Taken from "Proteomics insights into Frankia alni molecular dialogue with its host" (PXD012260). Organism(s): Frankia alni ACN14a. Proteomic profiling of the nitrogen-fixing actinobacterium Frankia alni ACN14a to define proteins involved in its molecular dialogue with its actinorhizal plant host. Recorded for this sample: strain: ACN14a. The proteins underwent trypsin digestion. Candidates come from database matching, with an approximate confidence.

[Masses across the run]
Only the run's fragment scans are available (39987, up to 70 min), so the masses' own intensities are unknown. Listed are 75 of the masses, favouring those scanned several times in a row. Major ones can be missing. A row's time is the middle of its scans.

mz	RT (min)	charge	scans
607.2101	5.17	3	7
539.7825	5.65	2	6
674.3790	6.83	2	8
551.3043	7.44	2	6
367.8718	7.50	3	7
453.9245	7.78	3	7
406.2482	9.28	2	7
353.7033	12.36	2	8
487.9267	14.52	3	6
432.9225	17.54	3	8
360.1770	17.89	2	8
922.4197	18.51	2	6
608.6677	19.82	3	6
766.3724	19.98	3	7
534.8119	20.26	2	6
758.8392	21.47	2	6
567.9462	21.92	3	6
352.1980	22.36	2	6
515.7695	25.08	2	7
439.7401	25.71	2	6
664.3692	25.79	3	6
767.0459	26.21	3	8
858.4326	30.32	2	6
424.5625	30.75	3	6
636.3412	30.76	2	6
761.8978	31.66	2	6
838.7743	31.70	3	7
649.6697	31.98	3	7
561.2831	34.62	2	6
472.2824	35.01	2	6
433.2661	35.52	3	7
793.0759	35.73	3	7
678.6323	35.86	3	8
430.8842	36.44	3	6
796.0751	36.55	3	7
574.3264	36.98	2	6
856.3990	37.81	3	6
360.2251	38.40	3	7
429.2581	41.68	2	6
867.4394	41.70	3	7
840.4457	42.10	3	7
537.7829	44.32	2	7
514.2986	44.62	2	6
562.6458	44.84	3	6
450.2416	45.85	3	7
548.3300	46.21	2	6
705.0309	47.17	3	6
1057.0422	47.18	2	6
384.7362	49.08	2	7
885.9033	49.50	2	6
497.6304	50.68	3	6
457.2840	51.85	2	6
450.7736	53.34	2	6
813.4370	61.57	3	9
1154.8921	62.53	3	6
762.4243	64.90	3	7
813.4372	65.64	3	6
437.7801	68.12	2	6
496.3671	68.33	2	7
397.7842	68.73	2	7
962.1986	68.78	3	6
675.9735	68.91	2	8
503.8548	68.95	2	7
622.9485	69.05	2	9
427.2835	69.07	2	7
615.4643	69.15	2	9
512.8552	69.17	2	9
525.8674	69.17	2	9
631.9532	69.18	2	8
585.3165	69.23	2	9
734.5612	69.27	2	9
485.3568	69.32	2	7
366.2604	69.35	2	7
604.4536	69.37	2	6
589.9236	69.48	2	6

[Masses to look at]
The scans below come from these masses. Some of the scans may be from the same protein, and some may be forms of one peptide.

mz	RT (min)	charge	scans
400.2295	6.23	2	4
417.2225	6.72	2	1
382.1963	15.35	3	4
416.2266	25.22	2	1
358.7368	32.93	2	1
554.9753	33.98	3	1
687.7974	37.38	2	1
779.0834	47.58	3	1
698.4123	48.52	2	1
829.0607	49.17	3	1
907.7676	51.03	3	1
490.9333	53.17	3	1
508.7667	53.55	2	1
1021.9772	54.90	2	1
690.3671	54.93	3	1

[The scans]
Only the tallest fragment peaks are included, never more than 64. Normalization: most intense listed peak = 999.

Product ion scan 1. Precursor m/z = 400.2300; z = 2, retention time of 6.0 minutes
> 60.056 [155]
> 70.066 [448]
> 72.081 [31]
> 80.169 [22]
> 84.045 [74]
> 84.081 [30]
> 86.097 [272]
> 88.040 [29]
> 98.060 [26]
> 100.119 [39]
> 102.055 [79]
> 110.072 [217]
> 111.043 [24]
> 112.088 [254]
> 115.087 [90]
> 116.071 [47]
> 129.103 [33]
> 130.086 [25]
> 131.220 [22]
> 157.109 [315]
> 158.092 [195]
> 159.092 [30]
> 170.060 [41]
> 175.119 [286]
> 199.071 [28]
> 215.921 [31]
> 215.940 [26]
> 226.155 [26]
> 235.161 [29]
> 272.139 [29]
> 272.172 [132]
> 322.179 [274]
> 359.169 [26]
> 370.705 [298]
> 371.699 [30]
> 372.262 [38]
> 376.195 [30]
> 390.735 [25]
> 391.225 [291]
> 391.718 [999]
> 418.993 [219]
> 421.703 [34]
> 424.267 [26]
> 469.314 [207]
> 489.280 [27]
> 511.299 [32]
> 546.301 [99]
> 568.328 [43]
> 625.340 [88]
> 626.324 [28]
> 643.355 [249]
Annotated peaks: 175.119 [y1]; 376.195 [y4]; 489.280 [y5]; 546.301 [y6]; 643.355 [y7]; 322.179 [y7(2+)]; 424.267 [b4]; 511.299 [b5]; 625.340 [b7]; 157.109 [y1-H2O]; 158.092 [y1-NH3]; 272.139 [y3-NH3]; 359.169 [y4-NH3]; 626.324 [y7-NH3]; 391.225 [parent-H2O(2+)]; 391.718 [parent-NH3(2+)]; 70.066 [imm(P)]; 86.097 [imm(L/I)]; 112.088 [imm(R-NH3)]
Suggested sequence: RPGISGGR
How sure: 99%

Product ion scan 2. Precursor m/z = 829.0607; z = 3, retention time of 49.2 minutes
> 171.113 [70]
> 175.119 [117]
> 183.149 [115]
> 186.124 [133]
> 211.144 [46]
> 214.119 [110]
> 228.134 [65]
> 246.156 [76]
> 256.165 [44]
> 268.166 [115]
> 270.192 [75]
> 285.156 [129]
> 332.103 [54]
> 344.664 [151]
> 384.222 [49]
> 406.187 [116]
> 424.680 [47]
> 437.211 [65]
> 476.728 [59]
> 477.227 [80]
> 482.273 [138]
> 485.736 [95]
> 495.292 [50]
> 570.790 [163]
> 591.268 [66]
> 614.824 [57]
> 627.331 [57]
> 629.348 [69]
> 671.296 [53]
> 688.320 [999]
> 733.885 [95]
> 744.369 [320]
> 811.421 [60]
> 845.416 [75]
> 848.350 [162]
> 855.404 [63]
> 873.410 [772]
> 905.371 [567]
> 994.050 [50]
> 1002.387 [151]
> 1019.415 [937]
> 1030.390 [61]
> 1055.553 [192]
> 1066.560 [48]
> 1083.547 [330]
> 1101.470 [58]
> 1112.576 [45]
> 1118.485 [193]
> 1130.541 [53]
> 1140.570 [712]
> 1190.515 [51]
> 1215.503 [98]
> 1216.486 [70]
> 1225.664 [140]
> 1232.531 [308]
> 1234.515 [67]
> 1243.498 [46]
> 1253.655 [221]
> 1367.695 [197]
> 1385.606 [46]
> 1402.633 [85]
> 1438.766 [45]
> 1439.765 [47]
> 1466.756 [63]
Annotated peaks: 175.119 [y1]; 246.156 [y2]; 406.187 [y3]; 477.227 [y4]; 591.268 [y5]; 688.320 [y6]; 344.664 [y6(2+)]; 848.350 [y7]; 424.680 [y7(2+)]; 905.371 [y8]; 1019.415 [y9]; 1118.485 [y10]; 1232.531 [y11]; 1402.633 [y13]; 270.192 [b2]; 482.273 [b4]; 629.348 [b5]; 744.369 [b6]; 873.410 [b7]; 437.211 [b7(2+)]; 485.736 [b8(2+)]; 1083.547 [b9]; 1140.570 [b10]; 570.790 [b10(2+)]; 1253.655 [b11]; 627.331 [b11(2+)]; 1367.695 [b12]; 1466.756 [b13]; 733.885 [b13(2+)]; 671.296 [y6-NH3]; 1002.387 [y9-NH3]; 1215.503 [y11-NH3]; 1385.606 [y13-NH3]; 855.404 [b7-H2O]; 476.728 [b8-H2O(2+)]; 845.416 [a7]; 1055.553 [a9]; 1112.576 [a10]; 1225.664 [a11]; 1438.766 [a13]; 171.113 [internal-IG]; 183.149 [internal-LP-CO]; 186.124 [internal-NV-CO]; 211.144 [internal-LP]; 214.119 [internal-NV]; 228.134 [internal-IN]; 268.166 [internal-PIG]; 285.156 [internal-GIN]; 332.103 [internal-NGC[Carbamidomethyl]]; 384.222 [internal-GINV]; 495.292 [internal-PIGIN]; 1439.765 [a13 M+1]
Suggested sequence: RLPDFDEPIGINVNGC[Carbamidomethyl]PNAC[Carbamidomethyl]AR
How sure: 99%

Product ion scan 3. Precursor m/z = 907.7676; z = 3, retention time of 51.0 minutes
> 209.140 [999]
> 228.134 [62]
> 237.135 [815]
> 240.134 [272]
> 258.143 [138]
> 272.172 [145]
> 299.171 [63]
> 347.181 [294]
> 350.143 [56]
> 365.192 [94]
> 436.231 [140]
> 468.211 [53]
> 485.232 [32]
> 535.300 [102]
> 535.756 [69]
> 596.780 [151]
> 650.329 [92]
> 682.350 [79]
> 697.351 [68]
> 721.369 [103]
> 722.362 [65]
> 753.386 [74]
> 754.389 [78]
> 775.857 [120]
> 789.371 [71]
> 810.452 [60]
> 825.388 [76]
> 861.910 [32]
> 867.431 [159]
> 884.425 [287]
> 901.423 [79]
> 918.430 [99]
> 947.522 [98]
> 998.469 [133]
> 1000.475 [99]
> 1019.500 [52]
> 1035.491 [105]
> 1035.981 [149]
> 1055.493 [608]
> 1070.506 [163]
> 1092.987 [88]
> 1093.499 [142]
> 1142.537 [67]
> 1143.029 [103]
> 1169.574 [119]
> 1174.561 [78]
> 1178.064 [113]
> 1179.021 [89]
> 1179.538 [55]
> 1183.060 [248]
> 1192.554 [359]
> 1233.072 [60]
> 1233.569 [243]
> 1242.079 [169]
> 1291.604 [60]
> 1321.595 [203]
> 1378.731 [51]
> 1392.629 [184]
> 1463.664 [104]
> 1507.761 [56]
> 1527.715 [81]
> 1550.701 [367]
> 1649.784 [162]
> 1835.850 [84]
Annotated peaks: 810.452 [y8]; 947.522 [y9]; 1378.731 [y13]; 1507.761 [y14]; 754.389 [y14(2+)]; 1019.500 [y19(2+)]; 1183.060 [y22(2+)]; 258.143 [b3]; 1174.561 [y22-NH3(2+)]; 240.134 [b3-H2O]
Suggested sequence: GSLVPDDNGEMVEGFQVHLGGHLGTR
How sure: 90%
Apparently also in the isolation window: HVQAVDAYWVSAAEHGMNASTFTAR (3+, m/z 907.09): 237.135 [b2]; 365.192 [b3]; 436.231 [b4]; 535.300 [b5]; 682.350 [y6]; 753.386 [y7]; 867.431 [y8]; 884.425 [b8]; 998.469 [y9]; 1055.493 [y10]; 1070.506 [b9]; 1169.574 [b10]; 1192.554 [y11]; 1321.595 [y12]; 1392.629 [y13]; 1463.664 [y14]; 1527.715 [b14]; 1550.701 [y15]; 1835.850 [y17]

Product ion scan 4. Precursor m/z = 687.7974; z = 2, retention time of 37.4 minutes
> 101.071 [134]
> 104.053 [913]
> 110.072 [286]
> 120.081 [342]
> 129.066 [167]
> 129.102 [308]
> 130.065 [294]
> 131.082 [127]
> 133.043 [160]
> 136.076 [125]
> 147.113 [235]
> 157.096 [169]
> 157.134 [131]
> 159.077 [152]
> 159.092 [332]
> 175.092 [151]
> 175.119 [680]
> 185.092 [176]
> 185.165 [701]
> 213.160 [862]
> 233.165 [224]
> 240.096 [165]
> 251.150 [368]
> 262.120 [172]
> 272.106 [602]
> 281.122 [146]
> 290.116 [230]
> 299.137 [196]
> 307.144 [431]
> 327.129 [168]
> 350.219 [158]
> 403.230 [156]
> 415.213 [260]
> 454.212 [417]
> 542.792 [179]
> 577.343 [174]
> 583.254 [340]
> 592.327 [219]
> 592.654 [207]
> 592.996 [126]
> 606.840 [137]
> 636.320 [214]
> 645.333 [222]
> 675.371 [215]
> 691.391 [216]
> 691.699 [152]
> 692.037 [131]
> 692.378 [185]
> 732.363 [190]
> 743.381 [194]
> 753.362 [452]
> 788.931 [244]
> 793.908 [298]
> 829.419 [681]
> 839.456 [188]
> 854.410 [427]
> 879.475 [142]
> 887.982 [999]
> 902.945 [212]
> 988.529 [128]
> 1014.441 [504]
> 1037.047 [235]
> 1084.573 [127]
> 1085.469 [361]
Annotated peaks: 147.113 [y1]; 307.144 [y2]; 454.212 [y3]; 583.254 [y4]; 753.362 [y6]; 854.410 [y7]; 1014.441 [y8]; 1085.469 [y9]; 159.077 [b2]; 290.116 [b3]; 129.102 [y1-H2O]; 272.106 [b3-H2O]; 131.082 [a2]; 262.120 [a3]; 104.053 [imm(M)]; 120.081 [imm(F)]; 133.043 [imm(C(cam))]
Suggested sequence: GTMAC[Carbamidomethyl]TGIEFC[Carbamidomethyl]K
How sure: 99%

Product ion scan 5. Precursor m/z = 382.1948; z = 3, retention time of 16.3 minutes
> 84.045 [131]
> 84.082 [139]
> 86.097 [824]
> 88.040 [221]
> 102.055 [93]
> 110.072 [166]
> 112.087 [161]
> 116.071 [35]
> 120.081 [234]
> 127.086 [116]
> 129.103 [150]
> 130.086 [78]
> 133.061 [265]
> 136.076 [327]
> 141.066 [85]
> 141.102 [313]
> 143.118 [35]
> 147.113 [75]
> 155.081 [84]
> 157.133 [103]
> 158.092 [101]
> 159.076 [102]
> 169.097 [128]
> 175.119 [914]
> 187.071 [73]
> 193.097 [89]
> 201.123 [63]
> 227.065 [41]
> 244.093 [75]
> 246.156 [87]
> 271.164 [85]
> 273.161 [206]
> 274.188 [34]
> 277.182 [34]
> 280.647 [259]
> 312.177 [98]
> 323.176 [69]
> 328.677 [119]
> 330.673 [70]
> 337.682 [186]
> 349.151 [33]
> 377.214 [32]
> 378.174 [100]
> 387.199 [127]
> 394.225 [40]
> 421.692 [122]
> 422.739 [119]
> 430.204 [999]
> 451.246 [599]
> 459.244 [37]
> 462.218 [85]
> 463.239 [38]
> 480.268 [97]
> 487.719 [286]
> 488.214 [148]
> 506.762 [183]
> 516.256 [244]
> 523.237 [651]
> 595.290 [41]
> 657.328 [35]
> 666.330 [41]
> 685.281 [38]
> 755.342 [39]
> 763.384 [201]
Annotated peaks: 175.119 [y1]; 273.161 [y4(2+)]; 337.682 [y5(2+)]; 394.225 [y6(2+)]; 422.739 [y7(2+)]; 451.246 [y8(2+)]; 244.093 [b2]; 158.092 [y1-NH3]; 657.328 [y5-NH3]; 328.677 [y5-H2O(2+)]; 506.762 [y9-NH3(2+)]; 227.065 [b2-NH3]; 88.040 [a1]; 84.045 [imm(E-H2O)]; 86.097 [imm(L/I)]; 102.055 [imm(E)]; 112.087 [imm(R-NH3)]
Suggested sequence: DQGGLEVRDR
How sure: 99%
Apparently also in the isolation window: LDGPPADAPHR (3+, m/z 382.53): 312.177 [y2]; 480.268 [y4]; 595.290 [y5]; 666.330 [y6]; 763.384 [y7]

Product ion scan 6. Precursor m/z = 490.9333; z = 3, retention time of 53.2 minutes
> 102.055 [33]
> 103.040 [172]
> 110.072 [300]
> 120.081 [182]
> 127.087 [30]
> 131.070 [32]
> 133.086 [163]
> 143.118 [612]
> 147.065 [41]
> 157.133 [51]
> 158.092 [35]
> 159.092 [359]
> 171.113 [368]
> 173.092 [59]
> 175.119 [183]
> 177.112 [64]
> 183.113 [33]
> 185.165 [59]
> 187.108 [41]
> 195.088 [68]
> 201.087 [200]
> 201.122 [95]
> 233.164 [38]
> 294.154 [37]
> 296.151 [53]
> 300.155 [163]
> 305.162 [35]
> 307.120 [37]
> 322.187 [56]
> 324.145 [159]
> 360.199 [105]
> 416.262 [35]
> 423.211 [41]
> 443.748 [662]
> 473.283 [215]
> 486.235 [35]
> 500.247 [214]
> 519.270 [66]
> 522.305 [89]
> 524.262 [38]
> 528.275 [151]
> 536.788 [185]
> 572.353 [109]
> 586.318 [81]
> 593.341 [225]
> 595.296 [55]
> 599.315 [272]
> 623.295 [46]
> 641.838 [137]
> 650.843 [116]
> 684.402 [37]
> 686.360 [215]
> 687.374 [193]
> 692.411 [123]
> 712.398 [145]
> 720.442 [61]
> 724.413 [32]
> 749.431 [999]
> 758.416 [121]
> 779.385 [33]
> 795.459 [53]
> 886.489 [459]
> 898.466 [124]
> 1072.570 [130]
Annotated peaks: 175.119 [y1]; 322.187 [y2]; 522.305 [y4]; 593.341 [y5]; 692.411 [y6]; 749.431 [y7]; 886.489 [y8]; 443.748 [y8(2+)]; 1072.570 [y9]; 536.788 [y9(2+)]; 586.318 [y10(2+)]; 650.843 [y11(2+)]; 686.360 [y12(2+)]; 171.113 [b2]; 300.155 [b3]; 779.385 [b7]; 158.092 [y1-NH3]; 305.162 [y2-NH3]; 528.275 [y9-NH3(2+)]; 641.838 [y11-H2O(2+)]; 143.118 [a2]; 173.092 [internal-AE-CO]; 183.113 [internal-SL-H2O]; 195.088 [internal-HG]; 201.087 [internal-AE]; 201.122 [internal-SL]; 294.154 [internal-HGV]; 296.151 [internal-WH-CO]; 324.145 [internal-WH]; 423.211 [internal-VWH]; 486.235 [internal-AEVW]; 102.055 [imm(E)]; 110.072 [imm(H)]; 120.081 [imm(F)]; 159.092 [imm(W)]
Suggested sequence: VAEVWHGVASLFR
How sure: 99%
Apparently also in the isolation window: RIDDVLADVIQRG (3+, m/z 490.61): 360.199 [y3]; 473.283 [y4]; 500.247 [b4]; 572.353 [y5]; 599.315 [b5]; 687.374 [y6]; 712.398 [b6]; 758.416 [y7]; 898.466 [b8]

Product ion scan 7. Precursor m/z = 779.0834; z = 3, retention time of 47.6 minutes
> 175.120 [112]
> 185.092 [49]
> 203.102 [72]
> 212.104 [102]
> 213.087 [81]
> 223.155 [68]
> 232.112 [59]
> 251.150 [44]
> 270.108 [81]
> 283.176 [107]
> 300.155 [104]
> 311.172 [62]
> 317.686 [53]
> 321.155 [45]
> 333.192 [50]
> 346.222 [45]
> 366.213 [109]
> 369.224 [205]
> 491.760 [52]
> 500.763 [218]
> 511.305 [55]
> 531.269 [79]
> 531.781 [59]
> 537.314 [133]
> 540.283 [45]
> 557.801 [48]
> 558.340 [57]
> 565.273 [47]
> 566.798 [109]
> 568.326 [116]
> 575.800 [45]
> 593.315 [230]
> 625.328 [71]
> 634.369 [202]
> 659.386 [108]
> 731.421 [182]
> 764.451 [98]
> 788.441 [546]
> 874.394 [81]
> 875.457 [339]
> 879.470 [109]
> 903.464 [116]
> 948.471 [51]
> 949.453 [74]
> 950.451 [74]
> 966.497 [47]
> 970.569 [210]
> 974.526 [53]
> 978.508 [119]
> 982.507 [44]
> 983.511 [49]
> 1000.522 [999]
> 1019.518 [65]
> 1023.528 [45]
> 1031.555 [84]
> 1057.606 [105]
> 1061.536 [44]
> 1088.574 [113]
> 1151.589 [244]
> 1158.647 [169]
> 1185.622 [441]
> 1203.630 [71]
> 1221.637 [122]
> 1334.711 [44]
Annotated peaks: 175.120 [y1]; 369.224 [y3]; 537.314 [y5]; 634.369 [y6]; 317.686 [y6(2+)]; 731.421 [y7]; 366.213 [y7(2+)]; 788.441 [y8]; 903.464 [y9]; 1000.522 [y10]; 500.763 [y10(2+)]; 203.102 [b2]; 978.508 [b8]; 540.283 [b9(2+)]; 575.800 [b10(2+)]; 1221.637 [b11]; 1334.711 [b12]; 983.511 [b19(2+)]; 982.507 [y10-H2O]; 491.760 [y10-H2O(2+)]; 185.092 [b2-H2O]; 1061.536 [b9-H2O]; 566.798 [b10-H2O(2+)]; 1203.630 [b11-H2O]; 1023.528 [b20-NH3(2+)]; 213.087 [internal-PD]; 270.108 [internal-PDG]
Suggested sequence: TTLEKEYLTAALPDGPPPAPPR picked at isotope +1
How sure: 99%

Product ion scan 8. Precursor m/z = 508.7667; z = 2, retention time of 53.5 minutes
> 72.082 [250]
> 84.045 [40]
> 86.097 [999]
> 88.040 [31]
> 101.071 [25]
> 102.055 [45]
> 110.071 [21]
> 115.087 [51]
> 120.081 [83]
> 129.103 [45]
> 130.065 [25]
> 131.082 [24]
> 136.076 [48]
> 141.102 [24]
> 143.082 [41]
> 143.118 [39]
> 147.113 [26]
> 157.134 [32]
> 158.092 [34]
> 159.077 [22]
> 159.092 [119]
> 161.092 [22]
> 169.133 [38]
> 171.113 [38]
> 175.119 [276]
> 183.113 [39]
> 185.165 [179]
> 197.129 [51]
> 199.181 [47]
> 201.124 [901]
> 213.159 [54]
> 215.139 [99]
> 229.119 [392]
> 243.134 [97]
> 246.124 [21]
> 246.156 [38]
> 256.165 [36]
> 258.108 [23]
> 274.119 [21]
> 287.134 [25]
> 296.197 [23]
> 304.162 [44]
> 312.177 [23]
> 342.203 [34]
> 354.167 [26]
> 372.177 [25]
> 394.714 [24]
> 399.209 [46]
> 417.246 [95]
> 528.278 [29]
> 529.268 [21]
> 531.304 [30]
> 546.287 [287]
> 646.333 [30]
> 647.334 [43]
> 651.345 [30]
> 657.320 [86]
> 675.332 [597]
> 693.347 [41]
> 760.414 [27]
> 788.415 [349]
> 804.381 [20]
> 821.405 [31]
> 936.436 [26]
Annotated peaks: 175.119 [y1]; 304.162 [y2]; 417.246 [y3]; 546.287 [y4]; 675.332 [y5]; 788.415 [y6]; 394.714 [y6(2+)]; 229.119 [b2]; 342.203 [b3]; 158.092 [y1-NH3]; 287.134 [y2-NH3]; 528.278 [y4-H2O]; 657.320 [y5-H2O]; 88.040 [a1]; 201.124 [a2]; 215.139 [internal-IE-CO]; 243.134 [internal-IE]; 354.167 [internal-IEE-H2O]; 372.177 [internal-IEE]; 84.045 [imm(E-H2O)]; 86.097 [imm(L/I)]; 102.055 [imm(E)]
Suggested sequence: DLIEELER
How sure: 99%
Apparently also in the isolation window: VLTSWDQFFSHR (3+, m/z 508.25): 213.159 [b2]; 312.177 [y2]; 399.209 [y3]; 693.347 [y5]; 821.405 [y6]; 936.436 [y7]

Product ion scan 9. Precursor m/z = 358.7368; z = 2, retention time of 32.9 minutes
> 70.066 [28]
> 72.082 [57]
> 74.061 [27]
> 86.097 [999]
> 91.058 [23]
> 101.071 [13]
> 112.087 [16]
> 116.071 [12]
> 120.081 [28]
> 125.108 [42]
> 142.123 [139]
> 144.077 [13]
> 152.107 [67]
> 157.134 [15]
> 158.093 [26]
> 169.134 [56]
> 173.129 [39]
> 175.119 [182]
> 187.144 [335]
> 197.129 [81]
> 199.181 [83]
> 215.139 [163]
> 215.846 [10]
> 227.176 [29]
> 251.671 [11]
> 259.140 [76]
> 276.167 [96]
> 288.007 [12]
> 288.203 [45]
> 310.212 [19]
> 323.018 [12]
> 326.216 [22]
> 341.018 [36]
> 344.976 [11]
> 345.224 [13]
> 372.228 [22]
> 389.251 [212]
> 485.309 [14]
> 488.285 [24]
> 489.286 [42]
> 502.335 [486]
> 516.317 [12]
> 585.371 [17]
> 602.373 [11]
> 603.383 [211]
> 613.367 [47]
Annotated peaks: 603.383 [y6]; 227.176 [b2]; 585.371 [y6-H2O]; 199.181 [a2]; 86.097 [imm(L/I)]
Suggested sequence: LLSGKAK
How sure: 75%

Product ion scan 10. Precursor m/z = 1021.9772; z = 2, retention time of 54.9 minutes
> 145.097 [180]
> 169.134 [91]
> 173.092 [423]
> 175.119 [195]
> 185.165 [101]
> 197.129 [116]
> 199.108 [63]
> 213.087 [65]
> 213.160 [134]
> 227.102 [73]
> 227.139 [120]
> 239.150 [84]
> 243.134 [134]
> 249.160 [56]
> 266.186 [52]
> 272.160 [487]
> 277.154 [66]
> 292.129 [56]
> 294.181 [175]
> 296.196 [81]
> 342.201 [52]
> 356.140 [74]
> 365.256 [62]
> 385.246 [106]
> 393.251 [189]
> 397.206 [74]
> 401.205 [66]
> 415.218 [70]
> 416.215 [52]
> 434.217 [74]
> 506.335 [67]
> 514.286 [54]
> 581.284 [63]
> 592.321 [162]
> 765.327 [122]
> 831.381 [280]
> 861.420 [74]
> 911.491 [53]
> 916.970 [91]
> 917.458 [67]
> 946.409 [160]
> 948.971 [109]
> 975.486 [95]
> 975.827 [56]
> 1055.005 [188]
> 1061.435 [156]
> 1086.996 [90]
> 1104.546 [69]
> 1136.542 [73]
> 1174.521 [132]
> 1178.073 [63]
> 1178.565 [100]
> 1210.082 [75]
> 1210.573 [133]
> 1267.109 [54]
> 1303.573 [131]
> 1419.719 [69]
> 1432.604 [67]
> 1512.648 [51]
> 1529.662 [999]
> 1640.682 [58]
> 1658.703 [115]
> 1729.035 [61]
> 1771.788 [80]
Annotated peaks: 175.119 [y1]; 434.217 [y3]; 581.284 [y4]; 831.381 [y6]; 946.409 [y7]; 1061.435 [y8]; 1174.521 [y9]; 1303.573 [y10]; 1432.604 [y11]; 1529.662 [y12]; 765.327 [y12(2+)]; 1658.703 [y13]; 1771.788 [y14]; 173.092 [b2]; 272.160 [b3]; 385.246 [b4]; 514.286 [b5]; 1640.682 [y13-H2O]; 145.097 [a2]; 185.165 [internal-VL-CO]; 199.108 [internal-EP-CO]; 213.160 [internal-VL]; 227.102 [internal-EP]; 243.134 [internal-LE]; 342.201 [internal-VLE]
Suggested sequence: TAVLEPEELDDSYFMQR
How sure: 99%

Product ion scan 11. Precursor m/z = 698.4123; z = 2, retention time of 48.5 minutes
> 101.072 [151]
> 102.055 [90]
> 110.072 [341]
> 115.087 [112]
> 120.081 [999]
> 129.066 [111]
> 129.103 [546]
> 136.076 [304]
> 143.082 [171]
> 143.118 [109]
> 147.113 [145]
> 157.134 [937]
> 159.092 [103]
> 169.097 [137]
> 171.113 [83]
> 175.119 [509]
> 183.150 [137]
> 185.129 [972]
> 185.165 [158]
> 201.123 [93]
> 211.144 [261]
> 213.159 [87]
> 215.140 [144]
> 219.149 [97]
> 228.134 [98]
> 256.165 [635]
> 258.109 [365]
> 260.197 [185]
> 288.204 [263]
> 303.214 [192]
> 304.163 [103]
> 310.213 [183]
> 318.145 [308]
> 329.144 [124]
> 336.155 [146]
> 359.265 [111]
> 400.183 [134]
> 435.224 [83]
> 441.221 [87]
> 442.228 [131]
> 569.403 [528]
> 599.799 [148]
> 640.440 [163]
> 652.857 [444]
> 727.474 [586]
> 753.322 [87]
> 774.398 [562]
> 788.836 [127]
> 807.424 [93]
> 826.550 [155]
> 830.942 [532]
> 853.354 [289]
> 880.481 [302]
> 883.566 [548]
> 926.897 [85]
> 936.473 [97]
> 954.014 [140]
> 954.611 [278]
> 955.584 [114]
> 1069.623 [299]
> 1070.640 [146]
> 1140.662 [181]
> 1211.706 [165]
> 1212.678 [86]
Annotated peaks: 147.113 [y1]; 260.197 [y2]; 359.265 [y3]; 569.403 [y5]; 640.440 [y6]; 727.474 [y7]; 826.550 [y8]; 883.566 [y9]; 954.611 [y10]; 1069.623 [y11]; 1140.662 [y12]; 1211.706 [y13]; 185.129 [b2]; 256.165 [b3]; 442.228 [b5]; 129.103 [y1-H2O]; 157.134 [a2]; 228.134 [internal-AGV]; 258.109 [internal-AAD]; 310.213 [internal-PLV]; 329.144 [internal-AADA]
Suggested sequence: AIAADAGVSAPLVLK
How sure: 99%

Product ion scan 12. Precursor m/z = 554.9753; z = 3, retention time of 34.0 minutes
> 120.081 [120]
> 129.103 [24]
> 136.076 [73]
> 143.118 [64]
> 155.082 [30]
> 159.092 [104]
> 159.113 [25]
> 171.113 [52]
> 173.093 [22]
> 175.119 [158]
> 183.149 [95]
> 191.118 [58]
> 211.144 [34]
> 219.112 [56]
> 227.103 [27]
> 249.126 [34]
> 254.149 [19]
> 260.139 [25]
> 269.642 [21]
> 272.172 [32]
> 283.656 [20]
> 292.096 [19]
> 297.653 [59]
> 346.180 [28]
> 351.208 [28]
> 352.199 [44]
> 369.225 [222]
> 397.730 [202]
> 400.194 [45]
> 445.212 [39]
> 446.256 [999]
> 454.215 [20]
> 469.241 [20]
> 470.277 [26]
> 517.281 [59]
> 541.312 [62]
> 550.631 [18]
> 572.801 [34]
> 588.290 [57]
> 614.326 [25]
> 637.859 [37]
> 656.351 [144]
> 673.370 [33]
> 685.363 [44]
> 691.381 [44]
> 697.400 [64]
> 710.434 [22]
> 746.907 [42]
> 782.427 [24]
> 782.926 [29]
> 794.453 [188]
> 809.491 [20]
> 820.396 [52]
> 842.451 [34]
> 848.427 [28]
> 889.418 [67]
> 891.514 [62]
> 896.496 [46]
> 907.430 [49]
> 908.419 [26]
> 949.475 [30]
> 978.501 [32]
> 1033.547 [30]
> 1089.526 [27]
Annotated peaks: 175.119 [y1]; 710.434 [y6]; 896.496 [y8]; 1033.547 [y9]; 517.281 [y9(2+)]; 637.859 [y11(2+)]; 673.370 [y12(2+)]; 746.907 [y13(2+)]; 782.427 [y14(2+)]; 171.113 [b2]; 572.801 [y10-NH3(2+)]; 143.118 [a2]; 120.081 [imm(F)]; 782.926 [y14(2+) M+1]
Suggested sequence: VAFALQHGEHATLLR
How sure: 99%
Apparently also in the isolation window: AGDRPPPESVTWPPR (3+, m/z 554.62): 272.172 [y2]; 369.225 [y3]; 400.194 [b4]; 656.351 [y5]; 820.396 [b8]; 842.451 [y7]; 907.430 [b9]

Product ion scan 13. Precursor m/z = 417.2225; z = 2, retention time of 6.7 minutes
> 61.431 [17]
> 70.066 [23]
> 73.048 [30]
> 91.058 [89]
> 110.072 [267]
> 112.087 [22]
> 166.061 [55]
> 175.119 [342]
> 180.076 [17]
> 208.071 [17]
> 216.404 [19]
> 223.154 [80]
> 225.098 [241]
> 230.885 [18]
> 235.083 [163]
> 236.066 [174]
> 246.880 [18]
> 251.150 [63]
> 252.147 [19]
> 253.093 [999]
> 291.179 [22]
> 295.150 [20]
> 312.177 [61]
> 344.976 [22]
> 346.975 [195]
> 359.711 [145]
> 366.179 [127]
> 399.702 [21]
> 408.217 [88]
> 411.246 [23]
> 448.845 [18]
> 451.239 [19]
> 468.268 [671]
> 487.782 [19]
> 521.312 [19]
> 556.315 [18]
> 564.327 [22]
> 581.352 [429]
Annotated peaks: 175.119 [y1]; 312.177 [y2]; 411.246 [y3]; 468.268 [y4]; 581.352 [y5]; 291.179 [y5(2+)]; 359.711 [y6(2+)]; 253.093 [b2]; 366.179 [b3]; 295.150 [y2-NH3]; 451.239 [y4-NH3]; 564.327 [y5-NH3]; 235.083 [b2-H2O]; 225.098 [a2]; 408.217 [parent-H2O(2+)]; 223.154 [internal-HI-CO]; 251.150 [internal-HI]; 110.072 [imm(H)]; 112.087 [imm(R-NH3)]
Suggested sequence: DHIGVHR
How sure: 99%

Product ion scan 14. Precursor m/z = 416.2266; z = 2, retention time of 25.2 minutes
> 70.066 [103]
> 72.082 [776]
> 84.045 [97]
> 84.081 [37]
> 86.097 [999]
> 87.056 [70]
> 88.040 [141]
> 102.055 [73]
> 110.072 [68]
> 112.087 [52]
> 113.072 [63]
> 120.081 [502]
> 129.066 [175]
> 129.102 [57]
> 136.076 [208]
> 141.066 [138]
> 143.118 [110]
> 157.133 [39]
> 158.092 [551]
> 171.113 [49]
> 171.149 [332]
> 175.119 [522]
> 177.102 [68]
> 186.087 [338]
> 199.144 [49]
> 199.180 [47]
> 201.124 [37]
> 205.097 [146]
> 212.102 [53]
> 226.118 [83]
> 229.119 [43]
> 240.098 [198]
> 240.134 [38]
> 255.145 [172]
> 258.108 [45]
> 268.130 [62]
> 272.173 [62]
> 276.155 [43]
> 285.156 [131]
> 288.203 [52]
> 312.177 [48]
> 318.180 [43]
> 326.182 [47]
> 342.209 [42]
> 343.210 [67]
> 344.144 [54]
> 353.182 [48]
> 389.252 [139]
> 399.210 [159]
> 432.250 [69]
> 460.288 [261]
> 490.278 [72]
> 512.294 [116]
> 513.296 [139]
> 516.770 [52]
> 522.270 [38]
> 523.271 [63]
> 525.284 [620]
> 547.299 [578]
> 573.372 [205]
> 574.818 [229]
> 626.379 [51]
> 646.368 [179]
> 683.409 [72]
Annotated peaks: 175.119 [y1]; 272.173 [y2]; 343.210 [y3]; 490.278 [y4]; 547.299 [y5]; 646.368 [y6]; 186.087 [b2]; 285.156 [b3]; 255.145 [y2-NH3]; 326.182 [y3-NH3]; 268.130 [b3-NH3]; 87.056 [a1]; 158.092 [a2]; 143.118 [internal-AV-CO]; 171.113 [internal-AV]; 177.102 [internal-GF-CO]; 205.097 [internal-GF]; 70.066 [imm(P)]; 72.082 [imm(V)]; 112.087 [imm(R-NH3)]; 120.081 [imm(F)]
Suggested sequence: NAVGFAPR
How sure: 99%

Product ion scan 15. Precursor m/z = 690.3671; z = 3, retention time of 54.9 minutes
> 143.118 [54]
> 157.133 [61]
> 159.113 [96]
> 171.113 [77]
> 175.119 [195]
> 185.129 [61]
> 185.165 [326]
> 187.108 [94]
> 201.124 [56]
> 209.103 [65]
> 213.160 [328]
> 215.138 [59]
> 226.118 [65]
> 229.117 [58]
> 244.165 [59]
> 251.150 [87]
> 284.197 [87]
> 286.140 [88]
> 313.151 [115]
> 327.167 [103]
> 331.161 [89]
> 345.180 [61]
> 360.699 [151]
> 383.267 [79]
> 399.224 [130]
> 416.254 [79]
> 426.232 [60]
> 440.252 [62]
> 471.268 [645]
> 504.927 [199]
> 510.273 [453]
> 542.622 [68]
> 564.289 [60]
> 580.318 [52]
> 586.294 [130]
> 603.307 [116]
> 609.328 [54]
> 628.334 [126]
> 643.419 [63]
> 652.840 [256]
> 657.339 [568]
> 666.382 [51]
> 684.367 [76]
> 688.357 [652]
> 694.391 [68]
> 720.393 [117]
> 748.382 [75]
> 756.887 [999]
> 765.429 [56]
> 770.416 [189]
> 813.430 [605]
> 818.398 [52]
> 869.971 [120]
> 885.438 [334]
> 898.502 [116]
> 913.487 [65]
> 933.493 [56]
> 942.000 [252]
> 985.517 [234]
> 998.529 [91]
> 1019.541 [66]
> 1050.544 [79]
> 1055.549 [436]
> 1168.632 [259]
Annotated peaks: 175.119 [y1]; 564.289 [y5]; 720.393 [y6]; 360.699 [y6(2+)]; 1019.541 [y9]; 510.273 [y9(2+)]; 603.307 [y11(2+)]; 652.840 [y12(2+)]; 688.357 [y13(2+)]; 756.887 [y14(2+)]; 813.430 [y15(2+)]; 869.971 [y16(2+)]; 913.487 [y17(2+)]; 609.328 [y17(3+)]; 942.000 [y18(2+)]; 628.334 [y18(3+)]; 985.517 [y19(2+)]; 187.108 [b2]; 331.161 [b4]; 694.391 [b7]; 765.429 [b8]; 818.398 [y7-NH3]; 933.493 [y18-NH3(2+)]; 226.118 [b3-H2O]; 313.151 [b4-H2O]; 426.232 [b5-H2O]; 159.113 [a2]; 684.367 [parent-H2O(3+)]; 143.118 [internal-AV-CO]; 157.133 [internal-LA-CO]; 171.113 [internal-AV]; 185.129 [internal-LA]; 201.124 [internal-SI]; 209.103 [internal-HA]; 229.117 [internal-DL]; 251.150 [internal-LH]; 286.140 [internal-VAD]; 399.224 [internal-VADL]
Suggested sequence: VSGSILHAVADLADRFGQGR
How sure: 99%

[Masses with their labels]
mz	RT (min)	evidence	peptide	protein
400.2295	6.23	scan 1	RPGISGGR	assimilatory sulfite reductase (ferredoxin) (Q0RRY3)
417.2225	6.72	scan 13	DHIGVHR	assimilatory sulfite reductase (ferredoxin) (Q0RRY3)
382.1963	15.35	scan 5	DQGGLEVRDR	assimilatory sulfite reductase (ferredoxin) (Q0RRY3)
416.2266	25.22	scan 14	NAVGFAPR	assimilatory sulfite reductase (ferredoxin) (Q0RRY3)
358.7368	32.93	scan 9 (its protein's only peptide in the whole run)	LLSGKAK (uncertain)	Tannase/feruloyl esterase family alpha/beta hydrolase (Q0RTU7), if the peptide is right (rests on one peptide)
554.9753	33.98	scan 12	VAFALQHGEHATLLR	TetR-family transcriptional regulator (Q0RJ74)
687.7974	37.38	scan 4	GTMAC[Carbamidomethyl]TGIEFC[Carbamidomethyl]K	assimilatory sulfite reductase (ferredoxin) (Q0RRY3)
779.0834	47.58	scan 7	TTLEKEYLTAALPDGPPPAPPR picked at isotope +1	assimilatory sulfite reductase (ferredoxin) (Q0RRY3)
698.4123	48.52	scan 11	AIAADAGVSAPLVLK	TetR-family transcriptional regulator (Q0RJ74)
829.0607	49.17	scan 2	RLPDFDEPIGINVNGC[Carbamidomethyl]PNAC[Carbamidomethyl]AR	assimilatory sulfite reductase (ferredoxin) (Q0RRY3)
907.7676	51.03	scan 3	GSLVPDDNGEMVEGFQVHLGGHLGTR	assimilatory sulfite reductase (ferredoxin) (Q0RRY3)
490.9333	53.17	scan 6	VAEVWHGVASLFR	assimilatory sulfite reductase (ferredoxin) (Q0RRY3)
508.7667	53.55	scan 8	DLIEELER	assimilatory sulfite reductase (ferredoxin) (Q0RRY3)
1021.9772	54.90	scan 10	TAVLEPEELDDSYFMQR	assimilatory sulfite reductase (ferredoxin) (Q0RRY3)
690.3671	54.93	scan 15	VSGSILHAVADLADRFGQGR	assimilatory sulfite reductase (ferredoxin) (Q0RRY3)

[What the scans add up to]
- Scans 1, 2, 3, 4, 5, 6, 7, 8, 10, 13, 14 and 15: 12 peptides of assimilatory sulfite reductase (ferredoxin) (FRAAL1017, Q0RRY3). These scans cover residues 39-48, 80-104, 275-287, 314-335, 340-346, 352-359, 363-382, 423-434, 446-475 and 485-510 of its 599 residues.
- Scans 11 and 12: 2 peptides of TetR-family transcriptional regulator (FRAAL3795, Q0RJ74). These scans cover residues 48-62 and 114-128 of its 198 residues.